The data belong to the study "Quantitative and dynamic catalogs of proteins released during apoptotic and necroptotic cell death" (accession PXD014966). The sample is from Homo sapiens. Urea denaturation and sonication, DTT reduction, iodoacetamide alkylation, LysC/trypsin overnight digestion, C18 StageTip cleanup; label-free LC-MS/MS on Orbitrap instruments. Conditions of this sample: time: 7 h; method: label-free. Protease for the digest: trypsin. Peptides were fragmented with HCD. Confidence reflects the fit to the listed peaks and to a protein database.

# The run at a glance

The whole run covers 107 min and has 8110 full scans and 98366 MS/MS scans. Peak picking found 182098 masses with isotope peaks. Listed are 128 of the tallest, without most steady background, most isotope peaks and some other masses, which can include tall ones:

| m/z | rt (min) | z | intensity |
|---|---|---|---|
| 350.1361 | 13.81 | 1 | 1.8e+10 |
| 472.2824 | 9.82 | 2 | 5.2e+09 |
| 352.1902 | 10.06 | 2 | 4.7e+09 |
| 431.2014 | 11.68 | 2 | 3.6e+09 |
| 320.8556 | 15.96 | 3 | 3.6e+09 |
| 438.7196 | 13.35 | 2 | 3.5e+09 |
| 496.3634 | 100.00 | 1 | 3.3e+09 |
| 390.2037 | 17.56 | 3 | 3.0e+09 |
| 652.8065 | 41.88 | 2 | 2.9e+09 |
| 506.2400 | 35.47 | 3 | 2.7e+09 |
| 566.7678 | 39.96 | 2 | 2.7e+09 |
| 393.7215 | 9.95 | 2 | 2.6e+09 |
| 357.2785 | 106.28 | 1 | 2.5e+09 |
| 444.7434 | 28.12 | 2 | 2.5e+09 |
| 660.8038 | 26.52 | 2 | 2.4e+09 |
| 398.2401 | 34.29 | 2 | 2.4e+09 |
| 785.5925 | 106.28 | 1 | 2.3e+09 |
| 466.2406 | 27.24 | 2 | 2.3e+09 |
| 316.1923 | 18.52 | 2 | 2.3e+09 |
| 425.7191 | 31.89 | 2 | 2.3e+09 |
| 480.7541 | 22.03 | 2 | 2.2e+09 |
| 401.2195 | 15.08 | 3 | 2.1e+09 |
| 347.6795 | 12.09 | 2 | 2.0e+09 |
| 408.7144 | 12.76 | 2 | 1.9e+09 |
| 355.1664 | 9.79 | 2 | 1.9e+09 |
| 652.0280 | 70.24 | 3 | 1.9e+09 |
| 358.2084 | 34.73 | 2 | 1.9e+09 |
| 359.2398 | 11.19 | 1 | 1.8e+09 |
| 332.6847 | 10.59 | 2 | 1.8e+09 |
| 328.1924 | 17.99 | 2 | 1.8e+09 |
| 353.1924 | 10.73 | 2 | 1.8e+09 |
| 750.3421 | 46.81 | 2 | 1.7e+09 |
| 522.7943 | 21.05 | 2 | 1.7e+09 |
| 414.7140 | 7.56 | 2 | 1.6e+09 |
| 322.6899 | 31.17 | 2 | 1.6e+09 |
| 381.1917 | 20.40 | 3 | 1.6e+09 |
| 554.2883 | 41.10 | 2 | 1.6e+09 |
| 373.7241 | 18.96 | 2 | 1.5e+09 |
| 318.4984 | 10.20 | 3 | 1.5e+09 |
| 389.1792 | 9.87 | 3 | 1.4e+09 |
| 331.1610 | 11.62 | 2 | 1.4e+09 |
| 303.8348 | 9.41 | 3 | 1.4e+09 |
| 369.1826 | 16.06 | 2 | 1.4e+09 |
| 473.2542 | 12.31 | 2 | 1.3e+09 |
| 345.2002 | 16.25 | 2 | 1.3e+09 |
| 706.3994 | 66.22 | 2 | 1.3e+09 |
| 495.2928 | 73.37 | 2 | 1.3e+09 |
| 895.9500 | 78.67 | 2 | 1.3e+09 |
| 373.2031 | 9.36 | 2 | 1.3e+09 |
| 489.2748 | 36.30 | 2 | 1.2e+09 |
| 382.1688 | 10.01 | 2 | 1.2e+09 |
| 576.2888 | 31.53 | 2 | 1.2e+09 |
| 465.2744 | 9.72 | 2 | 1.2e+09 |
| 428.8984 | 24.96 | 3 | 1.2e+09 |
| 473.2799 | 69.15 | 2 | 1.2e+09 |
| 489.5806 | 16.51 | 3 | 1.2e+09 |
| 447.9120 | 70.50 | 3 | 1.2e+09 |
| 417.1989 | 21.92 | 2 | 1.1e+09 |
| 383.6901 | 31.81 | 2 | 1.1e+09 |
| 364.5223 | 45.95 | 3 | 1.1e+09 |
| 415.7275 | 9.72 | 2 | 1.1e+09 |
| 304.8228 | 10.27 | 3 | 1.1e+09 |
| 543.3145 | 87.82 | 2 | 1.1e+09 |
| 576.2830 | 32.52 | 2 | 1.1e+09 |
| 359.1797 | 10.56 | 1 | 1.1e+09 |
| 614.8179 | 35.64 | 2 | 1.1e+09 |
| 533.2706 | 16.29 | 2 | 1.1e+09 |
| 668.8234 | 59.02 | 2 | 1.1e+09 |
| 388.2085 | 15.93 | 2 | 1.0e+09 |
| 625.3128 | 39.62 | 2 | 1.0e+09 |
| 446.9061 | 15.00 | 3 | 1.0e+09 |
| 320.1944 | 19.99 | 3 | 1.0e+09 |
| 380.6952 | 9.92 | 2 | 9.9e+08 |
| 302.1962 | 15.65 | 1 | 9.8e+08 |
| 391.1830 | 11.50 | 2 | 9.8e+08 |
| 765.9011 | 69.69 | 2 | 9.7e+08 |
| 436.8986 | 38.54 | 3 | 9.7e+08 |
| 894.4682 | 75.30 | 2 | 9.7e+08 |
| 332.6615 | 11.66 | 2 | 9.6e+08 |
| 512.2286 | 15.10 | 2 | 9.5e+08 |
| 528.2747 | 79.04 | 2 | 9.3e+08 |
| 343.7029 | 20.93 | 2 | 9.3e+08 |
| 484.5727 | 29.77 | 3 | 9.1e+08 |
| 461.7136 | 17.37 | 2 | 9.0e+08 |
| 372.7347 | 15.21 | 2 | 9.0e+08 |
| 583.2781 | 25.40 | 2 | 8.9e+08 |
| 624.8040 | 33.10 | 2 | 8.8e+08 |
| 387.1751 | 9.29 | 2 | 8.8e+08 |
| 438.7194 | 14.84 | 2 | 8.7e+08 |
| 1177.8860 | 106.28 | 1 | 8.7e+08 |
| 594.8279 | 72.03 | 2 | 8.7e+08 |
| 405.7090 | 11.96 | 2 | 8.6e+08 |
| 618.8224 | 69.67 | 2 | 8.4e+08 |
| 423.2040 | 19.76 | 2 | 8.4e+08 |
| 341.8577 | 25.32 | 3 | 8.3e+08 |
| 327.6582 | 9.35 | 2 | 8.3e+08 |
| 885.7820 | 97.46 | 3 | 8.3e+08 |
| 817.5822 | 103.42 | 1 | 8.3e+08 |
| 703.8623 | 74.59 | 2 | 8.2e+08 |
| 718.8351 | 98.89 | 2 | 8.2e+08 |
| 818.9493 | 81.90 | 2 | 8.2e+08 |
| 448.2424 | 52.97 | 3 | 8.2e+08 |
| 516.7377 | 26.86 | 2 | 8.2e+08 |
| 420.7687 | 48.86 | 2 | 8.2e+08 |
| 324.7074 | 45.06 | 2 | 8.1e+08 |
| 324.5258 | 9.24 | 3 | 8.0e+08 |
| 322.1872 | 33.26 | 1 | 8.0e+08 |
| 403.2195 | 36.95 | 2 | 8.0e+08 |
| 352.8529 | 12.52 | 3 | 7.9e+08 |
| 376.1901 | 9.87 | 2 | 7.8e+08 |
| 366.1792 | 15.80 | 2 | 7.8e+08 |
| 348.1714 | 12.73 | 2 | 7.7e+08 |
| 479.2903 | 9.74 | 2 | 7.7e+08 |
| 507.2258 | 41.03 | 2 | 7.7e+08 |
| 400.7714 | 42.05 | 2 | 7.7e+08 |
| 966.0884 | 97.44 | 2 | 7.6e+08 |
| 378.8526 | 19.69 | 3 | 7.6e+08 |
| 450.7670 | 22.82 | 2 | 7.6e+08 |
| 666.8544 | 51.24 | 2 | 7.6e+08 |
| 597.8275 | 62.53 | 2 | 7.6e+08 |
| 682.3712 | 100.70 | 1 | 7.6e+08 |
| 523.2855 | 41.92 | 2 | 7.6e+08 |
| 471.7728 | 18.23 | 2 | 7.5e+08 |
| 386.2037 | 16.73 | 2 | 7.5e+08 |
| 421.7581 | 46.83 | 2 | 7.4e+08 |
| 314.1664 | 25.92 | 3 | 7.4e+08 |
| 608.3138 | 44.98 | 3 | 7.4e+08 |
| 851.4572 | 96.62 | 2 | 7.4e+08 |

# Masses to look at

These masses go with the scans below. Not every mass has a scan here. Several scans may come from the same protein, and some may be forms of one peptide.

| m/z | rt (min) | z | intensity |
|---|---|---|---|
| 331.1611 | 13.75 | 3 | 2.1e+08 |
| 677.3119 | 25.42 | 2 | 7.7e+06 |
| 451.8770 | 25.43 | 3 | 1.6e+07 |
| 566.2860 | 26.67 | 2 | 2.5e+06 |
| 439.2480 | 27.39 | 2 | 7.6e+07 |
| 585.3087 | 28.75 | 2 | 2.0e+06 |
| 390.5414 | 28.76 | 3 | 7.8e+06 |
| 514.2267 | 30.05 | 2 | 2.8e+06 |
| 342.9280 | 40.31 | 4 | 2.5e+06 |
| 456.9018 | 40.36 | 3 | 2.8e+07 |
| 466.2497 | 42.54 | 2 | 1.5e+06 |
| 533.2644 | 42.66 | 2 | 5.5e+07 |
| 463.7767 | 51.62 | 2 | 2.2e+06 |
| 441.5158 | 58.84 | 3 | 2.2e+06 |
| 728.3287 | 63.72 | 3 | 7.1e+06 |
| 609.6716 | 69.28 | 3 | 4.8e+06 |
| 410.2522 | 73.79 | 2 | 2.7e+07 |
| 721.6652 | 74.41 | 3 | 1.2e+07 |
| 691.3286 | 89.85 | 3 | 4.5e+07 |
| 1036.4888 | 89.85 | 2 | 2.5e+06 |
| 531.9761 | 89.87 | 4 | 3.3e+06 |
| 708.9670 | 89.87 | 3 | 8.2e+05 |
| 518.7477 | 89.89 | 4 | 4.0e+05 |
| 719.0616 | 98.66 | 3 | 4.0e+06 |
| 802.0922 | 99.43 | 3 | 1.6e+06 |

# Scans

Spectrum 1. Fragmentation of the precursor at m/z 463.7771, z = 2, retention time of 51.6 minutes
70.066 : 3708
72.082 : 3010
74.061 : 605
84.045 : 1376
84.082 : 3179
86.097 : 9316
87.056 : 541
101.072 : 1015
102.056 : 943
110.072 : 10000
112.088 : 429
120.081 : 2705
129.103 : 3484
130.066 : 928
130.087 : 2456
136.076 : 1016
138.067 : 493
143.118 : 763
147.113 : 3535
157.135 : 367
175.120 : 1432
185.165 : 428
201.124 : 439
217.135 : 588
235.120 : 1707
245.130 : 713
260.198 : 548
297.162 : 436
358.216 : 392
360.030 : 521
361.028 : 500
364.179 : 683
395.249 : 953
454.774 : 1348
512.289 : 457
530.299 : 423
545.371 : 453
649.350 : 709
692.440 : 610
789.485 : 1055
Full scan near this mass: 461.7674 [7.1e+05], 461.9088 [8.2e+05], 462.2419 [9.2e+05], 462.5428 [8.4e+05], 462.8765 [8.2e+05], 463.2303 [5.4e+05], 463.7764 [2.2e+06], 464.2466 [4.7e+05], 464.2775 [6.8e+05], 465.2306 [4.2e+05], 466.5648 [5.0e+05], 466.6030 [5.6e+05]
Putative peptide: HPFLTALK
Confidence: almost certain, 99%
What each peak is:
70.066 : 3708 = imm. P
72.082 : 3010 = unassigned
74.061 : 605 = imm. T
84.045 : 1376 = unassigned
84.082 : 3179 = imm. K-17
86.097 : 9316 = imm. L/I
87.056 : 541 = unassigned
101.072 : 1015 = unassigned
102.056 : 943 = unassigned
110.072 : 10000 = imm. H
112.088 : 429 = unassigned
120.081 : 2705 = imm. F
129.103 : 3484 = y1-18
130.066 : 928 = unassigned
130.087 : 2456 = y1-17
136.076 : 1016 = unassigned
138.067 : 493 = unassigned
143.118 : 763 = unassigned
147.113 : 3535 = y1
157.135 : 367 = unassigned
175.120 : 1432 = unassigned
185.165 : 428 = unassigned
201.124 : 439 = unassigned
217.135 : 588 = internal PF-28
235.120 : 1707 = b2
245.130 : 713 = internal PF
260.198 : 548 = y2
297.162 : 436 = unassigned
358.216 : 392 = internal PFL
360.030 : 521 = unassigned
361.028 : 500 = unassigned
364.179 : 683 = b3-18
395.249 : 953 = y7^2+
454.774 : 1348 = parent-18^2+
512.289 : 457 = unassigned
530.299 : 423 = internal PFLTA
545.371 : 453 = y5
649.350 : 709 = b6-18
692.440 : 610 = y6
789.485 : 1055 = y7

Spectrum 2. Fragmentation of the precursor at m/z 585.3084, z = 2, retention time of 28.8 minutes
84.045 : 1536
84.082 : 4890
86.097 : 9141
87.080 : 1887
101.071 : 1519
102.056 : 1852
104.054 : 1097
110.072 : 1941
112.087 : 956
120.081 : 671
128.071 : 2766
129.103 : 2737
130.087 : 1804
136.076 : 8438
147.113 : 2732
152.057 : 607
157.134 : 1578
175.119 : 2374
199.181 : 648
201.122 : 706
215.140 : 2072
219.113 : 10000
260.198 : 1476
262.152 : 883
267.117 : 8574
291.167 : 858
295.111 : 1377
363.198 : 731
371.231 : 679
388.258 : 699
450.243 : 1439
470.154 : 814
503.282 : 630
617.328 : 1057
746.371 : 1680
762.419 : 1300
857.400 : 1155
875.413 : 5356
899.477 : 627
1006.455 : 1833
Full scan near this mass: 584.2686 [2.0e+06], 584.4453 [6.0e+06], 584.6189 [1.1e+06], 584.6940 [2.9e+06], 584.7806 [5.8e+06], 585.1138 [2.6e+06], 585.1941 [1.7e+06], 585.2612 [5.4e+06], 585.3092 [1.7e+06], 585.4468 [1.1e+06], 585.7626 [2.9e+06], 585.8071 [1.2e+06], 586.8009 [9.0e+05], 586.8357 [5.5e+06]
Putative peptide: AAQHGVC(cam)SVLK
Confidence: highly likely, 90%
What each peak is:
84.045 : 1536 = imm. Q-17
84.082 : 4890 = imm. K-17
86.097 : 9141 = imm. L/I
87.080 : 1887 = unassigned
101.071 : 1519 = imm. Q
102.056 : 1852 = unassigned
104.054 : 1097 = unassigned
110.072 : 1941 = imm. H
112.087 : 956 = unassigned
120.081 : 671 = unassigned
128.071 : 2766 = unassigned
129.103 : 2737 = y1-18
130.087 : 1804 = y1-17
136.076 : 8438 = unassigned
147.113 : 2732 = y1
152.057 : 607 = unassigned
157.134 : 1578 = unassigned
175.119 : 2374 = unassigned
199.181 : 648 = unassigned
201.122 : 706 = unassigned
215.140 : 2072 = unassigned
219.113 : 10000 = unassigned
260.198 : 1476 = y2
262.152 : 883 = unassigned
267.117 : 8574 = unassigned
291.167 : 858 = unassigned
295.111 : 1377 = unassigned
363.198 : 731 = unassigned
371.231 : 679 = unassigned
388.258 : 699 = unassigned
450.243 : 1439 = y8^2+
470.154 : 814 = unassigned
503.282 : 630 = unassigned
617.328 : 1057 = unassigned
746.371 : 1680 = unassigned
762.419 : 1300 = y7
857.400 : 1155 = unassigned
875.413 : 5356 = unassigned
899.477 : 627 = y8
1006.455 : 1833 = unassigned

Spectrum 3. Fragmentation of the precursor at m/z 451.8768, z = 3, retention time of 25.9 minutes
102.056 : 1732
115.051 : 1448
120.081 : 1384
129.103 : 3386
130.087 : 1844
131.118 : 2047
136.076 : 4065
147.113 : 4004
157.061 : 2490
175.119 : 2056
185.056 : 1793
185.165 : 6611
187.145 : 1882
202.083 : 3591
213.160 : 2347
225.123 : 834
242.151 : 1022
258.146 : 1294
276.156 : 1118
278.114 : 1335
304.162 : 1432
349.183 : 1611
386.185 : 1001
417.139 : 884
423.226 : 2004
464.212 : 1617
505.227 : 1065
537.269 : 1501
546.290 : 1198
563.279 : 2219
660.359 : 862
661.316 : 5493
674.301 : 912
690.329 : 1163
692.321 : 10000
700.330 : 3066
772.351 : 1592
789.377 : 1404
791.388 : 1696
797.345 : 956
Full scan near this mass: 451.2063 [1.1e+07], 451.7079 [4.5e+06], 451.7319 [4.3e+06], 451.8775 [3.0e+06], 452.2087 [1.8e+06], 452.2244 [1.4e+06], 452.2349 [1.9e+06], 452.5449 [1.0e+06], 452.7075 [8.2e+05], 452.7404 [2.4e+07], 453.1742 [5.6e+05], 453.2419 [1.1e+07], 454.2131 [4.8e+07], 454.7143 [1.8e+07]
Putative peptide: KVDVDEYDENK
Confidence: highly likely, 85%
What each peak is:
102.056 : 1732 = imm. E
115.051 : 1448 = unassigned
120.081 : 1384 = unassigned
129.103 : 3386 = y1-18
130.087 : 1844 = y1-17
131.118 : 2047 = unassigned
136.076 : 4065 = imm. Y
147.113 : 4004 = y1
157.061 : 2490 = unassigned
175.119 : 2056 = unassigned
185.056 : 1793 = unassigned
185.165 : 6611 = unassigned
187.145 : 1882 = unassigned
202.083 : 3591 = unassigned
213.160 : 2347 = unassigned
225.123 : 834 = unassigned
242.151 : 1022 = unassigned
258.146 : 1294 = unassigned
276.156 : 1118 = unassigned
278.114 : 1335 = unassigned
304.162 : 1432 = unassigned
349.183 : 1611 = unassigned
386.185 : 1001 = unassigned
417.139 : 884 = unassigned
423.226 : 2004 = unassigned
464.212 : 1617 = unassigned
505.227 : 1065 = y4
537.269 : 1501 = unassigned
546.290 : 1198 = unassigned
563.279 : 2219 = unassigned
660.359 : 862 = unassigned
661.316 : 5493 = unassigned
674.301 : 912 = unassigned
690.329 : 1163 = unassigned
692.321 : 10000 = unassigned
700.330 : 3066 = unassigned
772.351 : 1592 = unassigned
789.377 : 1404 = unassigned
791.388 : 1696 = unassigned
797.345 : 956 = y6

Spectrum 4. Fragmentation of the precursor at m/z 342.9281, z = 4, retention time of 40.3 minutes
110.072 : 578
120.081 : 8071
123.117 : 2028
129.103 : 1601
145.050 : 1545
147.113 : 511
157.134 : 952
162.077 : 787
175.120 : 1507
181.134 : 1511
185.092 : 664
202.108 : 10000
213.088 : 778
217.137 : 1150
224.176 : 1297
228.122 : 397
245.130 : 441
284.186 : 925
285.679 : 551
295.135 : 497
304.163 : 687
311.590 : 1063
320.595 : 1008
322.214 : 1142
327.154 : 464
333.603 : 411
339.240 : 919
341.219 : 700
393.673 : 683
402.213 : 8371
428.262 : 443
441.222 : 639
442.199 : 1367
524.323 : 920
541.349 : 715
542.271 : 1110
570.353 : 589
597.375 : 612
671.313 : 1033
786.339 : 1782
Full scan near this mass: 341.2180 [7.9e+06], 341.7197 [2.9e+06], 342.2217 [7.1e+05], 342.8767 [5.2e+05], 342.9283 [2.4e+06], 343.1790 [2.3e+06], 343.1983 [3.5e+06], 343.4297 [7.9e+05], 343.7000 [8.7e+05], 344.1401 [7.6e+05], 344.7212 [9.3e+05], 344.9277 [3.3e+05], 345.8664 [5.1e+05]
Putative peptide: KLPFPDETHER
Confidence: almost certain, 99%
What each peak is:
110.072 : 578 = imm. H
120.081 : 8071 = imm. F
123.117 : 2028 = unassigned
129.103 : 1601 = unassigned
145.050 : 1545 = unassigned
147.113 : 511 = unassigned
157.134 : 952 = unassigned
162.077 : 787 = unassigned
175.120 : 1507 = y1
181.134 : 1511 = unassigned
185.092 : 664 = unassigned
202.108 : 10000 = unassigned
213.088 : 778 = unassigned
217.137 : 1150 = unassigned
224.176 : 1297 = b2-18
228.122 : 397 = unassigned
245.130 : 441 = unassigned
284.186 : 925 = unassigned
285.679 : 551 = unassigned
295.135 : 497 = y7^3+
304.163 : 687 = y2
311.590 : 1063 = unassigned
320.595 : 1008 = unassigned
322.214 : 1142 = b3-17
327.154 : 464 = y5-18^2+
333.603 : 411 = unassigned
339.240 : 919 = b3
341.219 : 700 = unassigned
393.673 : 683 = y6^2+
402.213 : 8371 = unassigned
428.262 : 443 = unassigned
441.222 : 639 = y3
442.199 : 1367 = y7^2+
524.323 : 920 = unassigned
541.349 : 715 = unassigned
542.271 : 1110 = y4
570.353 : 589 = unassigned
597.375 : 612 = unassigned
671.313 : 1033 = y5
786.339 : 1782 = y6

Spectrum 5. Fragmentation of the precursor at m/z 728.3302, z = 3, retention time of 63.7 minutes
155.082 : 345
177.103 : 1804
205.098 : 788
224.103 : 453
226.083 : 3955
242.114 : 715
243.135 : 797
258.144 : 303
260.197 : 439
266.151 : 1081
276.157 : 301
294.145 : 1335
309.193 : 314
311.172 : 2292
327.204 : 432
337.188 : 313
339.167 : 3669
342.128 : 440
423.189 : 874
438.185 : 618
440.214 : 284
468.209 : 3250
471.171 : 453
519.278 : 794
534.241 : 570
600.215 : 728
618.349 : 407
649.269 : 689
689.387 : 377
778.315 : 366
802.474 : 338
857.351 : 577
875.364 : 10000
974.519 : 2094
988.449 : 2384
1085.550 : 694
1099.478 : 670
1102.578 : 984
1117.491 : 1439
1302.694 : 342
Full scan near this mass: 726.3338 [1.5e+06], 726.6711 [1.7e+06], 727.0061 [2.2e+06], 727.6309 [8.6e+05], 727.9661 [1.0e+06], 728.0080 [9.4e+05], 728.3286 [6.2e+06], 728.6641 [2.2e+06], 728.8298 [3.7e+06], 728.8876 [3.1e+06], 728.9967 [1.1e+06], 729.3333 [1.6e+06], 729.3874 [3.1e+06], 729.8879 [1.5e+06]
Putative peptide: no reliable match

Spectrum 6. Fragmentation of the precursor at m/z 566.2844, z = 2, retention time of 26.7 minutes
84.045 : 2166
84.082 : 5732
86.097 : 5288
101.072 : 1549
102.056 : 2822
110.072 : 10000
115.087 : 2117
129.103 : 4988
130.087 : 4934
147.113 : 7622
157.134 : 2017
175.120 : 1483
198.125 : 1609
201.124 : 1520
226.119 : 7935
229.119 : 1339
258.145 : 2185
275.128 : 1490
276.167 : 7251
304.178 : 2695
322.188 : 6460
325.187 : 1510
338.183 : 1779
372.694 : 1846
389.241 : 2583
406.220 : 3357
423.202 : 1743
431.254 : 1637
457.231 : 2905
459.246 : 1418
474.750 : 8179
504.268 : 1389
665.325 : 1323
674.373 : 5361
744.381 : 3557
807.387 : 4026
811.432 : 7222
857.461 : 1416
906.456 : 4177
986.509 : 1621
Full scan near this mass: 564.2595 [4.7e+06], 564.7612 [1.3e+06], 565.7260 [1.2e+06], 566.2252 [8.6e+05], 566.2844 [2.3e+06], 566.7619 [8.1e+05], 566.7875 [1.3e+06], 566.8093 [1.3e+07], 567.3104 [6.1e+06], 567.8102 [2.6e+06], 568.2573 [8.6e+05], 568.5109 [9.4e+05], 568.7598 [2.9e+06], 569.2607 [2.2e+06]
Putative peptide: PQVTSEVDTR
Confidence: more likely than not, 70%
What each peak is:
84.045 : 2166 = imm. E-18
84.082 : 5732 = unassigned
86.097 : 5288 = unassigned
101.072 : 1549 = imm. Q
102.056 : 2822 = imm. E
110.072 : 10000 = unassigned
115.087 : 2117 = unassigned
129.103 : 4988 = unassigned
130.087 : 4934 = unassigned
147.113 : 7622 = unassigned
157.134 : 2017 = unassigned
175.120 : 1483 = y1
198.125 : 1609 = a2
201.124 : 1520 = unassigned
226.119 : 7935 = b2
229.119 : 1339 = unassigned
258.145 : 2185 = unassigned
275.128 : 1490 = unassigned
276.167 : 7251 = y2
304.178 : 2695 = unassigned
322.188 : 6460 = unassigned
325.187 : 1510 = b3
338.183 : 1779 = unassigned
372.694 : 1846 = unassigned
389.241 : 2583 = unassigned
406.220 : 3357 = unassigned
423.202 : 1743 = unassigned
431.254 : 1637 = unassigned
457.231 : 2905 = unassigned
459.246 : 1418 = unassigned
474.750 : 8179 = unassigned
504.268 : 1389 = unassigned
665.325 : 1323 = unassigned
674.373 : 5361 = unassigned
744.381 : 3557 = unassigned
807.387 : 4026 = y7
811.432 : 7222 = unassigned
857.461 : 1416 = unassigned
906.456 : 4177 = y8
986.509 : 1621 = unassigned

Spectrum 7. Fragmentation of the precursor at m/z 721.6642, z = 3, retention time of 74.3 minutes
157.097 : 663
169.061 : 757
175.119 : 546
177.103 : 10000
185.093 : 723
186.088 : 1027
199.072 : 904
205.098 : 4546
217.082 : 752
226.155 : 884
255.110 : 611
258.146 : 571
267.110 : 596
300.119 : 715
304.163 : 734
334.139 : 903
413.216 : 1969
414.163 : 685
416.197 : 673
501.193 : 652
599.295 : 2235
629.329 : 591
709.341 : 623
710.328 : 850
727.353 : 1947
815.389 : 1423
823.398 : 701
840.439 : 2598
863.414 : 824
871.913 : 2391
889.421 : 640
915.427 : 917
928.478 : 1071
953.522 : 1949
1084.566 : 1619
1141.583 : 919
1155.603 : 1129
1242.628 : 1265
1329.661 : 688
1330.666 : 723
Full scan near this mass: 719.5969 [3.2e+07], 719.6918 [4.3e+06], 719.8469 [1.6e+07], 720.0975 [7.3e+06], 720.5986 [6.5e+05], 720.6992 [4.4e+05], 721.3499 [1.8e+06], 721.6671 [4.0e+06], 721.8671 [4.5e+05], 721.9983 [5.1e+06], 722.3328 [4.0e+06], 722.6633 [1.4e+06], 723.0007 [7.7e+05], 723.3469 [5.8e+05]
Putative peptide: GFESPSDNSSAMLLQWHEK
Confidence: almost certain, 99%
What each peak is:
157.097 : 663 = internal SP-28
169.061 : 757 = unassigned
175.119 : 546 = unassigned
177.103 : 10000 = a2
185.093 : 723 = internal SP
186.088 : 1027 = unassigned
199.072 : 904 = internal ES-18
205.098 : 4546 = b2
217.082 : 752 = internal ES
226.155 : 884 = unassigned
255.110 : 611 = unassigned
258.146 : 571 = y2-18
267.110 : 596 = internal HE
300.119 : 715 = internal PSD
304.163 : 734 = unassigned
334.139 : 903 = b3
413.216 : 1969 = y3
414.163 : 685 = internal PSDN
416.197 : 673 = unassigned
501.193 : 652 = internal PSDNS
599.295 : 2235 = y4
629.329 : 591 = unassigned
709.341 : 623 = y5-18
710.328 : 850 = y5-17
727.353 : 1947 = y5
815.389 : 1423 = unassigned
823.398 : 701 = unassigned
840.439 : 2598 = y6
863.414 : 824 = unassigned
871.913 : 2391 = y15^2+
889.421 : 640 = unassigned
915.427 : 917 = y16^2+
928.478 : 1071 = unassigned
953.522 : 1949 = y7
1084.566 : 1619 = y8
1141.583 : 919 = unassigned
1155.603 : 1129 = y9
1242.628 : 1265 = y10
1329.661 : 688 = y11
1330.666 : 723 = y11 isotope

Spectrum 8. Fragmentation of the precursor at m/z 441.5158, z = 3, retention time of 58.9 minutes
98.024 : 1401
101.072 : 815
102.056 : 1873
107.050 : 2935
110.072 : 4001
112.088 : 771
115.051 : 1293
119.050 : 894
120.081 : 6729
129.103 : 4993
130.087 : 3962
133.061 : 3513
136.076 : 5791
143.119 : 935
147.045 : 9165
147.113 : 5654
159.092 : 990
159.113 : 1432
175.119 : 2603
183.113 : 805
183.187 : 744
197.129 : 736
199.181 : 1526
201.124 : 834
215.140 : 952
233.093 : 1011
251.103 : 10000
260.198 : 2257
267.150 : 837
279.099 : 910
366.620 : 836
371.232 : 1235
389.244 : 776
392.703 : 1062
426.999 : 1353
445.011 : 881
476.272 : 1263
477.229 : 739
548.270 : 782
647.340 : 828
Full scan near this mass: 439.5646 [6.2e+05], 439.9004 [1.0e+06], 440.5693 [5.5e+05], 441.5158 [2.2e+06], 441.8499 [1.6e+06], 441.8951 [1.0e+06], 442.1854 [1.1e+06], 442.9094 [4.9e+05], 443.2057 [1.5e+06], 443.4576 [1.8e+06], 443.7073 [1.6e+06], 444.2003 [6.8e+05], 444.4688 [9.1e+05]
Putative peptide: no reliable match

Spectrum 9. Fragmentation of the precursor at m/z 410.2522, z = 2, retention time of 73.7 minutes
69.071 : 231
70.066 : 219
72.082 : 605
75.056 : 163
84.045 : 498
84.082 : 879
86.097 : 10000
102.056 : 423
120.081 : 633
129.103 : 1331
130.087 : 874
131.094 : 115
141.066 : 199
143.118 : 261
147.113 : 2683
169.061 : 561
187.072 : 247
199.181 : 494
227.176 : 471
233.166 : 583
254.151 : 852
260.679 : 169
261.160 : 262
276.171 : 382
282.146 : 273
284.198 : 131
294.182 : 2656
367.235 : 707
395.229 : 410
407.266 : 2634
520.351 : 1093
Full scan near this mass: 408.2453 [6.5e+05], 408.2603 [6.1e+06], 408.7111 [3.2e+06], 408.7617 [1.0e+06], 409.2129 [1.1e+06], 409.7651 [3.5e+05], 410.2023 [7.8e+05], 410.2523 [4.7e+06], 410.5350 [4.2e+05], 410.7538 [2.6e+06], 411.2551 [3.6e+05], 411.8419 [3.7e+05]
Putative peptide: EGIILFK
Confidence: highly likely, 90%
What each peak is:
69.071 : 231 = unassigned
70.066 : 219 = unassigned
72.082 : 605 = unassigned
75.056 : 163 = unassigned
84.045 : 498 = imm. E-18
84.082 : 879 = imm. K-17
86.097 : 10000 = imm. L/I
102.056 : 423 = a1
120.081 : 633 = imm. F
129.103 : 1331 = y1-18
130.087 : 874 = y1-17
131.094 : 115 = unassigned
141.066 : 199 = unassigned
143.118 : 261 = unassigned
147.113 : 2683 = y1
169.061 : 561 = b2-18
187.072 : 247 = b2
199.181 : 494 = internal II-28
227.176 : 471 = internal II
233.166 : 583 = internal LF-28
254.151 : 852 = unassigned
260.679 : 169 = y4^2+
261.160 : 262 = internal LF
276.171 : 382 = y2-18
282.146 : 273 = b3-18
284.198 : 131 = internal GII
294.182 : 2656 = y2
367.235 : 707 = unassigned
395.229 : 410 = b4-18
407.266 : 2634 = y3
520.351 : 1093 = y4

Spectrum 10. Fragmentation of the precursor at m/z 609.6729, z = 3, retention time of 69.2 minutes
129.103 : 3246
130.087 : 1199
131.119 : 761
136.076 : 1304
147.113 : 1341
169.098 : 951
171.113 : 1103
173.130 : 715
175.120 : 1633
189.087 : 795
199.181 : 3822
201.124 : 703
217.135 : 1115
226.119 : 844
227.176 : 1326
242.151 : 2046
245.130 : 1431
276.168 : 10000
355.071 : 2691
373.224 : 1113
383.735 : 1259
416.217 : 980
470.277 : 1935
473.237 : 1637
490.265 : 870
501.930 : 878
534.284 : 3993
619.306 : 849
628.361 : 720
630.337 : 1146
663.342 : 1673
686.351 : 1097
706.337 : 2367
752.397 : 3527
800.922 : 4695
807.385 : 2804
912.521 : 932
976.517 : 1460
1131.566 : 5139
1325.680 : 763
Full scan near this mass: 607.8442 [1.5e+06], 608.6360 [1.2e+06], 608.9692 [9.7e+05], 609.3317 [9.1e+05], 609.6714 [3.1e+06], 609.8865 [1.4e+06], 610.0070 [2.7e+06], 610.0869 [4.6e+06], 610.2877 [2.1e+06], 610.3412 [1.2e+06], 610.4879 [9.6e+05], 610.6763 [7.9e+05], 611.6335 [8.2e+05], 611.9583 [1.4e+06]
Putative peptide: LLPPFKPQVTSEVDTR
Confidence: almost certain, 99%
What each peak is:
129.103 : 3246 = unassigned
130.087 : 1199 = unassigned
131.119 : 761 = unassigned
136.076 : 1304 = unassigned
147.113 : 1341 = unassigned
169.098 : 951 = unassigned
171.113 : 1103 = unassigned
173.130 : 715 = internal VT-28
175.120 : 1633 = y1
189.087 : 795 = internal TS
199.181 : 3822 = a2
201.124 : 703 = internal VT
217.135 : 1115 = internal PF-28
226.119 : 844 = internal PQ
227.176 : 1326 = b2
242.151 : 2046 = unassigned
245.130 : 1431 = internal PF
276.168 : 10000 = y2
355.071 : 2691 = unassigned
373.224 : 1113 = internal PFK
383.735 : 1259 = unassigned
416.217 : 980 = internal QVTS
470.277 : 1935 = internal PPFK
473.237 : 1637 = y4-17
490.265 : 870 = y4
501.930 : 878 = y13^3+
534.284 : 3993 = y14^3+
619.306 : 849 = y5
628.361 : 720 = unassigned
630.337 : 1146 = y11^2+
663.342 : 1673 = unassigned
686.351 : 1097 = unassigned
706.337 : 2367 = y6
752.397 : 3527 = y13^2+
800.922 : 4695 = y14^2+
807.385 : 2804 = y7
912.521 : 932 = unassigned
976.517 : 1460 = unassigned
1131.566 : 5139 = y10
1325.680 : 763 = unassigned

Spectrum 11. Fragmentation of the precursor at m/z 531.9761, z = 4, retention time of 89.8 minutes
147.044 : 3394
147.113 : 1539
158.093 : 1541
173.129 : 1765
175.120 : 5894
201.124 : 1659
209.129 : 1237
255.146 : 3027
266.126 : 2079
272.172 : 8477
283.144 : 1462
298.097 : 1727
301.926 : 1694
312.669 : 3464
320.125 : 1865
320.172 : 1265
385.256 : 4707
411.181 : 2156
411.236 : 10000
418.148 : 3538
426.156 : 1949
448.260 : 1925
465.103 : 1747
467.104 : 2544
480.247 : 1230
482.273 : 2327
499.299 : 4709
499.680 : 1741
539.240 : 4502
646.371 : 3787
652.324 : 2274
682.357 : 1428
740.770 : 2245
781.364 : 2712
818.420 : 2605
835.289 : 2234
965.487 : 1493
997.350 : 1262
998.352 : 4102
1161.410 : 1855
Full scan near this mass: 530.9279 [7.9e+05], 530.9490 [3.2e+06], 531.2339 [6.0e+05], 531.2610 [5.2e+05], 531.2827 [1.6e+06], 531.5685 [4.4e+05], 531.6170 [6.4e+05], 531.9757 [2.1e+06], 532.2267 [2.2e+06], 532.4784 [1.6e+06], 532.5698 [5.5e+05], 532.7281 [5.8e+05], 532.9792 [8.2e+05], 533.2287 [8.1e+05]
Putative peptide: IC(cam)HQIEYYFGDFNLPR and an iron(III) ion in place of three protons (+52.911 Da), position not fixed by the fragments
Confidence: highly likely, 90%
What each peak is:
147.044 : 3394 = unassigned
147.113 : 1539 = unassigned
158.093 : 1541 = y1-17
173.129 : 1765 = unassigned
175.120 : 5894 = y1
201.124 : 1659 = unassigned
209.129 : 1237 = unassigned
255.146 : 3027 = y2-17
266.126 : 2079 = internal HQ
272.172 : 8477 = y2
283.144 : 1462 = unassigned
298.097 : 1727 = internal C(cam)H
301.926 : 1694 = unassigned
312.669 : 3464 = unassigned
320.125 : 1865 = internal FGD
320.172 : 1265 = unassigned
385.256 : 4707 = y3
411.181 : 2156 = b3
411.236 : 10000 = unassigned
418.148 : 3538 = unassigned
426.156 : 1949 = internal C(cam)HQ
448.260 : 1925 = unassigned
465.103 : 1747 = unassigned
467.104 : 2544 = unassigned
480.247 : 1230 = unassigned
482.273 : 2327 = y4-17
499.299 : 4709 = y4
499.680 : 1741 = unassigned
539.240 : 4502 = b4
646.371 : 3787 = y5
652.324 : 2274 = b5
682.357 : 1428 = unassigned
740.770 : 2245 = unassigned
781.364 : 2712 = unassigned
818.420 : 2605 = y7
835.289 : 2234 = unassigned
965.487 : 1493 = y8
997.350 : 1262 = b7
998.352 : 4102 = unassigned
1161.410 : 1855 = unassigned

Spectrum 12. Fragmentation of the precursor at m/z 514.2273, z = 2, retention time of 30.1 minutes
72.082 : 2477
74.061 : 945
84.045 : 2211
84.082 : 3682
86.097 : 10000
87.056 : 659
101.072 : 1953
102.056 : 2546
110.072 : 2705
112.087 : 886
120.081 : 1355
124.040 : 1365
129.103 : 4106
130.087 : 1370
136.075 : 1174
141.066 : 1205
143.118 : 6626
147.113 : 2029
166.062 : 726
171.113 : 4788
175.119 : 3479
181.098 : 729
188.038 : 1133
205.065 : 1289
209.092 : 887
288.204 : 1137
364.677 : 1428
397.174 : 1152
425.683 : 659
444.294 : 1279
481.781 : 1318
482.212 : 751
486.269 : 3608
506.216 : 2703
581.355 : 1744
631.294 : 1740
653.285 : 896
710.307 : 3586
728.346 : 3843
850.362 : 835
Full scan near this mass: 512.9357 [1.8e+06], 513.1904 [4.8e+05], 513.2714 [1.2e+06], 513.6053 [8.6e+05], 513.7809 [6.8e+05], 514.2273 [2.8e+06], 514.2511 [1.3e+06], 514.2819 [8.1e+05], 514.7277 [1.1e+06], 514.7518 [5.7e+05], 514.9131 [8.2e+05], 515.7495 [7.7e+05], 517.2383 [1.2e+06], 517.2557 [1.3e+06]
Putative peptide: LGM(ox)GFGNC(cam)R
Confidence: almost certain, 99%
What each peak is:
72.082 : 2477 = unassigned
74.061 : 945 = unassigned
84.045 : 2211 = unassigned
84.082 : 3682 = unassigned
86.097 : 10000 = imm. L/I
87.056 : 659 = imm. N
101.072 : 1953 = unassigned
102.056 : 2546 = unassigned
110.072 : 2705 = unassigned
112.087 : 886 = imm. R-17
120.081 : 1355 = imm. F
124.040 : 1365 = unassigned
129.103 : 4106 = unassigned
130.087 : 1370 = unassigned
136.075 : 1174 = unassigned
141.066 : 1205 = unassigned
143.118 : 6626 = a2
147.113 : 2029 = unassigned
166.062 : 726 = unassigned
171.113 : 4788 = b2
175.119 : 3479 = y1
181.098 : 729 = unassigned
188.038 : 1133 = unassigned
205.065 : 1289 = unassigned
209.092 : 887 = unassigned
288.204 : 1137 = unassigned
364.677 : 1428 = unassigned
397.174 : 1152 = unassigned
425.683 : 659 = unassigned
444.294 : 1279 = unassigned
481.781 : 1318 = unassigned
482.212 : 751 = unassigned
486.269 : 3608 = unassigned
506.216 : 2703 = y4
581.355 : 1744 = unassigned
631.294 : 1740 = unassigned
653.285 : 896 = y5
710.307 : 3586 = y6
728.346 : 3843 = unassigned
850.362 : 835 = y8-64

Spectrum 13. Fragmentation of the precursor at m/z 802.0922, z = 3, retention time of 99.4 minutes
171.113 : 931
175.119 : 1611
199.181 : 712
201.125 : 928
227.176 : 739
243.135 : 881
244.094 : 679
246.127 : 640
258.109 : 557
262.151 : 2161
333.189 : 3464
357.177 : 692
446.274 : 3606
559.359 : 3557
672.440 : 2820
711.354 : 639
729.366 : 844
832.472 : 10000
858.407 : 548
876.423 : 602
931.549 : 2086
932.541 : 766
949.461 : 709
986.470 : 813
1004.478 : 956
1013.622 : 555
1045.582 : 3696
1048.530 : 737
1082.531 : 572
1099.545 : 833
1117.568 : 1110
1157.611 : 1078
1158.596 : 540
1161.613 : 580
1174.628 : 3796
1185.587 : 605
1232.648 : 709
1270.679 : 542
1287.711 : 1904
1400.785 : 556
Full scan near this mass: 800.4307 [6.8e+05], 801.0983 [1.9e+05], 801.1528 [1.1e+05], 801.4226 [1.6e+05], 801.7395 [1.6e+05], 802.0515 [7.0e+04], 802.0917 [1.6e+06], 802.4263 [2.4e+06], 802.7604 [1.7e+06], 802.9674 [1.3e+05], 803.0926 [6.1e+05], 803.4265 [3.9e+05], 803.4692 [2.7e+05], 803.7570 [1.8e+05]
Putative peptide: GLMGTSTVEQLLENVC(cam)LLLASR
Confidence: almost certain, 99%
What each peak is:
171.113 : 931 = b2
175.119 : 1611 = y1
199.181 : 712 = internal LL-28
201.125 : 928 = internal TV
227.176 : 739 = internal LL
243.135 : 881 = internal LE
244.094 : 679 = internal EN
246.127 : 640 = unassigned
258.109 : 557 = internal EQ
262.151 : 2161 = y2
333.189 : 3464 = y3
357.177 : 692 = internal VEQ
446.274 : 3606 = y4
559.359 : 3557 = y5
672.440 : 2820 = y6
711.354 : 639 = unassigned
729.366 : 844 = b8-18
832.472 : 10000 = y7
858.407 : 548 = b9-18
876.423 : 602 = b9
931.549 : 2086 = y8
932.541 : 766 = unassigned
949.461 : 709 = unassigned
986.470 : 813 = b10-18
1004.478 : 956 = b10
1013.622 : 555 = unassigned
1045.582 : 3696 = y9
1048.530 : 737 = unassigned
1082.531 : 572 = unassigned
1099.545 : 833 = b11-18
1117.568 : 1110 = b11
1157.611 : 1078 = y10-17
1158.596 : 540 = unassigned
1161.613 : 580 = unassigned
1174.628 : 3796 = y10
1185.587 : 605 = unassigned
1232.648 : 709 = unassigned
1270.679 : 542 = y11-17
1287.711 : 1904 = y11
1400.785 : 556 = y12

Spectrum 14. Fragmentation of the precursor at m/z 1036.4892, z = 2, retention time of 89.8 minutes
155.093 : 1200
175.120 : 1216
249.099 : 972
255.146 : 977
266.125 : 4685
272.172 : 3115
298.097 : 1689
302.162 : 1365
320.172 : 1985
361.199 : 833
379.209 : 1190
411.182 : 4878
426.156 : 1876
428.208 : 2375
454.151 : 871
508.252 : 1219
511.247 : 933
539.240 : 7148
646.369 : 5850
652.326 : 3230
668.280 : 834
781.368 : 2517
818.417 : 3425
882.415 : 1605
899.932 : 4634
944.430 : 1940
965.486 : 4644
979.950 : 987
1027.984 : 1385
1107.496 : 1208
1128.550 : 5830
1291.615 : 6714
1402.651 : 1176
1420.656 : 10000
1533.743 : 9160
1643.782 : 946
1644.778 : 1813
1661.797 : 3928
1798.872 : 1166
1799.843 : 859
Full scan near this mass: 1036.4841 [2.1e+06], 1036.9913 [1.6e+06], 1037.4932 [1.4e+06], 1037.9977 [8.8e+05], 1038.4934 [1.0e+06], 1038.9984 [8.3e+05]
Relative to scan 11, this peptide measures about 52.91 Da lighter. Recurring here: scan 11's b3, b4, b5, y1, y2, y5, y7 and y8. Moved by the same mass: that scan's b7 to 944.430.
Putative peptide: IC(cam)HQIEYYFGDFNLPR
Confidence: almost certain, 99%
What each peak is:
155.093 : 1200 = unassigned
175.120 : 1216 = y1
249.099 : 972 = unassigned
255.146 : 977 = y2-17
266.125 : 4685 = internal HQ
272.172 : 3115 = y2
298.097 : 1689 = internal C(cam)H
302.162 : 1365 = unassigned
320.172 : 1985 = unassigned
361.199 : 833 = unassigned
379.209 : 1190 = internal HQI
411.182 : 4878 = b3
426.156 : 1876 = internal C(cam)HQ
428.208 : 2375 = unassigned
454.151 : 871 = unassigned
508.252 : 1219 = internal HQIE
511.247 : 933 = a4
539.240 : 7148 = b4
646.369 : 5850 = y5
652.326 : 3230 = b5
668.280 : 834 = unassigned
781.368 : 2517 = b6
818.417 : 3425 = y7
882.415 : 1605 = unassigned
899.932 : 4634 = y14^2+
944.430 : 1940 = b7
965.486 : 4644 = y8
979.950 : 987 = y15^2+
1027.984 : 1385 = parent-17^2+
1107.496 : 1208 = b8
1128.550 : 5830 = y9
1291.615 : 6714 = y10
1402.651 : 1176 = y11-18
1420.656 : 10000 = y11
1533.743 : 9160 = y12
1643.782 : 946 = y13-18
1644.778 : 1813 = y13-17
1661.797 : 3928 = y13
1798.872 : 1166 = y14
1799.843 : 859 = unassigned

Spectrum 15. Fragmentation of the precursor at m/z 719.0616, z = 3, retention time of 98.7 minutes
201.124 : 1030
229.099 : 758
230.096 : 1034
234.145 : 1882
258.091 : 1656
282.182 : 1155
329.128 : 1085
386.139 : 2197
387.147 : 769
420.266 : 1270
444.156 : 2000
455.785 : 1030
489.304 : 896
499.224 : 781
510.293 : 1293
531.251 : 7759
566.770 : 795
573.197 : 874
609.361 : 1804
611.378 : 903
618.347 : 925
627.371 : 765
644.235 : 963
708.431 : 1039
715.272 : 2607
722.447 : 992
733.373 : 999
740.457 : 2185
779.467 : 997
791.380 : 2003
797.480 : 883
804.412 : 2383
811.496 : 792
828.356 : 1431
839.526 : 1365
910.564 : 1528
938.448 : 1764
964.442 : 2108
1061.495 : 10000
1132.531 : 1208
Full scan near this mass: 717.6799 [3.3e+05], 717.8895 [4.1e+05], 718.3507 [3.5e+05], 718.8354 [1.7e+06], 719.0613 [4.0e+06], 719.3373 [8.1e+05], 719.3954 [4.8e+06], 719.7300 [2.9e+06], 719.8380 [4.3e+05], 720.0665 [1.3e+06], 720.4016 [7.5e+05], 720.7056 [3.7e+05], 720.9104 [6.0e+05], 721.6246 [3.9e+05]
Putative peptide: LSVLDLVVALAPC(cam)ADEAAISK
Confidence: highly likely, 95%
What each peak is:
201.124 : 1030 = b2
229.099 : 758 = unassigned
230.096 : 1034 = internal PC(cam)-28
234.145 : 1882 = y2
258.091 : 1656 = internal PC(cam)
282.182 : 1155 = b3-18
329.128 : 1085 = internal APC(cam)
386.139 : 2197 = unassigned
387.147 : 769 = unassigned
420.266 : 1270 = unassigned
444.156 : 2000 = internal PC(cam)AD
455.785 : 1030 = unassigned
489.304 : 896 = y5
499.224 : 781 = unassigned
510.293 : 1293 = b5-18
531.251 : 7759 = y10^2+
566.770 : 795 = y11^2+
573.197 : 874 = internal PC(cam)ADE
609.361 : 1804 = unassigned
611.378 : 903 = unassigned
618.347 : 925 = y6
627.371 : 765 = unassigned
644.235 : 963 = internal PC(cam)ADEA
708.431 : 1039 = unassigned
715.272 : 2607 = unassigned
722.447 : 992 = b7-18
733.373 : 999 = y7
740.457 : 2185 = b7
779.467 : 997 = unassigned
791.380 : 2003 = unassigned
797.480 : 883 = unassigned
804.412 : 2383 = y8
811.496 : 792 = unassigned
828.356 : 1431 = unassigned
839.526 : 1365 = b8
910.564 : 1528 = b9
938.448 : 1764 = unassigned
964.442 : 2108 = y9
1061.495 : 10000 = y10
1132.531 : 1208 = y11

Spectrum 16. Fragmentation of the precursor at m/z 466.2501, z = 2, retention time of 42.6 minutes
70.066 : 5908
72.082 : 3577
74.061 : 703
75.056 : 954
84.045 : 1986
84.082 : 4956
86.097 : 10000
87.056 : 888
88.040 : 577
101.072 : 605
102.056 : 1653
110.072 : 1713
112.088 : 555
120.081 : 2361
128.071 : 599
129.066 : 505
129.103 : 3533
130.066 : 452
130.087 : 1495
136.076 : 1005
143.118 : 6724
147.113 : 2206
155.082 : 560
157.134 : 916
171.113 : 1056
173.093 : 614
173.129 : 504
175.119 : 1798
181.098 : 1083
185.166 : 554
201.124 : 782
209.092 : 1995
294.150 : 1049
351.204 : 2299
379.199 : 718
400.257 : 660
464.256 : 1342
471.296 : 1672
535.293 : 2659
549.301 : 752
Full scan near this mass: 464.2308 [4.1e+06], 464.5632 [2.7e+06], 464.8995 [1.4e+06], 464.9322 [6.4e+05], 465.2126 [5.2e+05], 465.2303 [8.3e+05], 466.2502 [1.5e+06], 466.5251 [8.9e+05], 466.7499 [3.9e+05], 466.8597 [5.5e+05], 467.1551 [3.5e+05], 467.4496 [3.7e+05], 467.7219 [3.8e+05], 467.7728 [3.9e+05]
Putative peptide: EPGIAGLM(ox)K
Confidence: almost certain, 99%
What each peak is:
70.066 : 5908 = imm. P
72.082 : 3577 = unassigned
74.061 : 703 = unassigned
75.056 : 954 = unassigned
84.045 : 1986 = imm. E-18
84.082 : 4956 = imm. K-17
86.097 : 10000 = imm. L/I
87.056 : 888 = unassigned
88.040 : 577 = unassigned
101.072 : 605 = unassigned
102.056 : 1653 = a1
110.072 : 1713 = unassigned
112.088 : 555 = unassigned
120.081 : 2361 = unassigned
128.071 : 599 = unassigned
129.066 : 505 = unassigned
129.103 : 3533 = y1-18
130.066 : 452 = unassigned
130.087 : 1495 = y1-17
136.076 : 1005 = unassigned
143.118 : 6724 = unassigned
147.113 : 2206 = y1
155.082 : 560 = unassigned
157.134 : 916 = unassigned
171.113 : 1056 = unassigned
173.093 : 614 = unassigned
173.129 : 504 = unassigned
175.119 : 1798 = unassigned
181.098 : 1083 = unassigned
185.166 : 554 = unassigned
201.124 : 782 = unassigned
209.092 : 1995 = b2-18
294.150 : 1049 = y2
351.204 : 2299 = unassigned
379.199 : 718 = b4-18
400.257 : 660 = y4-64
464.256 : 1342 = y4
471.296 : 1672 = y5-64
535.293 : 2659 = y5
549.301 : 752 = unassigned

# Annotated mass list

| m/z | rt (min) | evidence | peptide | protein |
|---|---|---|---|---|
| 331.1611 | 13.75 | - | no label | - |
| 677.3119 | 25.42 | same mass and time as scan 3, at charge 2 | KVDVDEYDENK | ARPC5 |
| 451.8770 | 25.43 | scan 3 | KVDVDEYDENK | ARPC5 |
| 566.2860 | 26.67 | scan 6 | PQVTSEVDTR (uncertain) | AKT2, if the peptide is right |
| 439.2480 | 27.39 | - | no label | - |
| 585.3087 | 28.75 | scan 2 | AAQHGVC(cam)SVLK | RRP12 |
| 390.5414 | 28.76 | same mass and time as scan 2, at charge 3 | AAQHGVC(cam)SVLK | RRP12 |
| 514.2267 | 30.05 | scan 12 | LGM(ox)GFGNC(cam)R | ARFGAP3 |
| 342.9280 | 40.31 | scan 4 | KLPFPDETHER | GPAA1 |
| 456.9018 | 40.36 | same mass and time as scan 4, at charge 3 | KLPFPDETHER | GPAA1 |
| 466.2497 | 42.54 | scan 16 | EPGIAGLM(ox)K | THYN1 |
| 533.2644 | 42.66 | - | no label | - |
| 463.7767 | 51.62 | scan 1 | HPFLTALK | AKT2 (or a close relative) |
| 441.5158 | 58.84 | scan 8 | no label | - |
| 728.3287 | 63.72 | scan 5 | no label | - |
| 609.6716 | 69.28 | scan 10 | LLPPFKPQVTSEVDTR | AKT2 |
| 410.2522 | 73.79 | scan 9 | EGIILFK | SSB |
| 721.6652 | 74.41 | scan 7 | GFESPSDNSSAMLLQWHEK | ARPC5 |
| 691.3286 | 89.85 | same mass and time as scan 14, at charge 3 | IC(cam)HQIEYYFGDFNLPR | SSB |
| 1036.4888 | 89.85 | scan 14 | IC(cam)HQIEYYFGDFNLPR | SSB |
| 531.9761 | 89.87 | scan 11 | IC(cam)HQIEYYFGDFNLPR with an iron(III) ion in place of three protons (+52.911 Da) (unlocalised) | SSB |
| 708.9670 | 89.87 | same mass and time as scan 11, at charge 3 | IC(cam)HQIEYYFGDFNLPR + an iron(III) ion in place of three protons (+52.911 Da) (site open) | SSB |
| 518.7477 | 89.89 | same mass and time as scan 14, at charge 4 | IC(cam)HQIEYYFGDFNLPR | SSB |
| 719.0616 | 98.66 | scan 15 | LSVLDLVVALAPC(cam)ADEAAISK | RRP12 |
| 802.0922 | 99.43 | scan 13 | GLMGTSTVEQLLENVC(cam)LLLASR | RRP12 |

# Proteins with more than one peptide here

- Scans 1 and 10: 2 peptides of RAC-beta serine/threonine-protein kinase (AKT2, P31751). These scans cover residues 209-216 and 422-437 of its 481 residues. 1 of the peptides could also come from a close relative. Scan 6 may belong here too.
- Scans 2, 13 and 15: 3 peptides of RRP12-like protein (RRP12, Q5JTH9). These scans cover residues 255-265, 751-771 and 933-954 of its 1297 residues.
- Scans 3 and 7: 2 peptides of Actin-related protein 2/3 complex subunit 5 (ARPC5, O15511). These scans cover residues 13-23 and 113-131 of its 151 residues.
- Scans 9, 11 and 14: 2 peptides of Lupus La protein (SSB, P05455). These scans cover residues 17-32 and 270-276 of its 408 residues.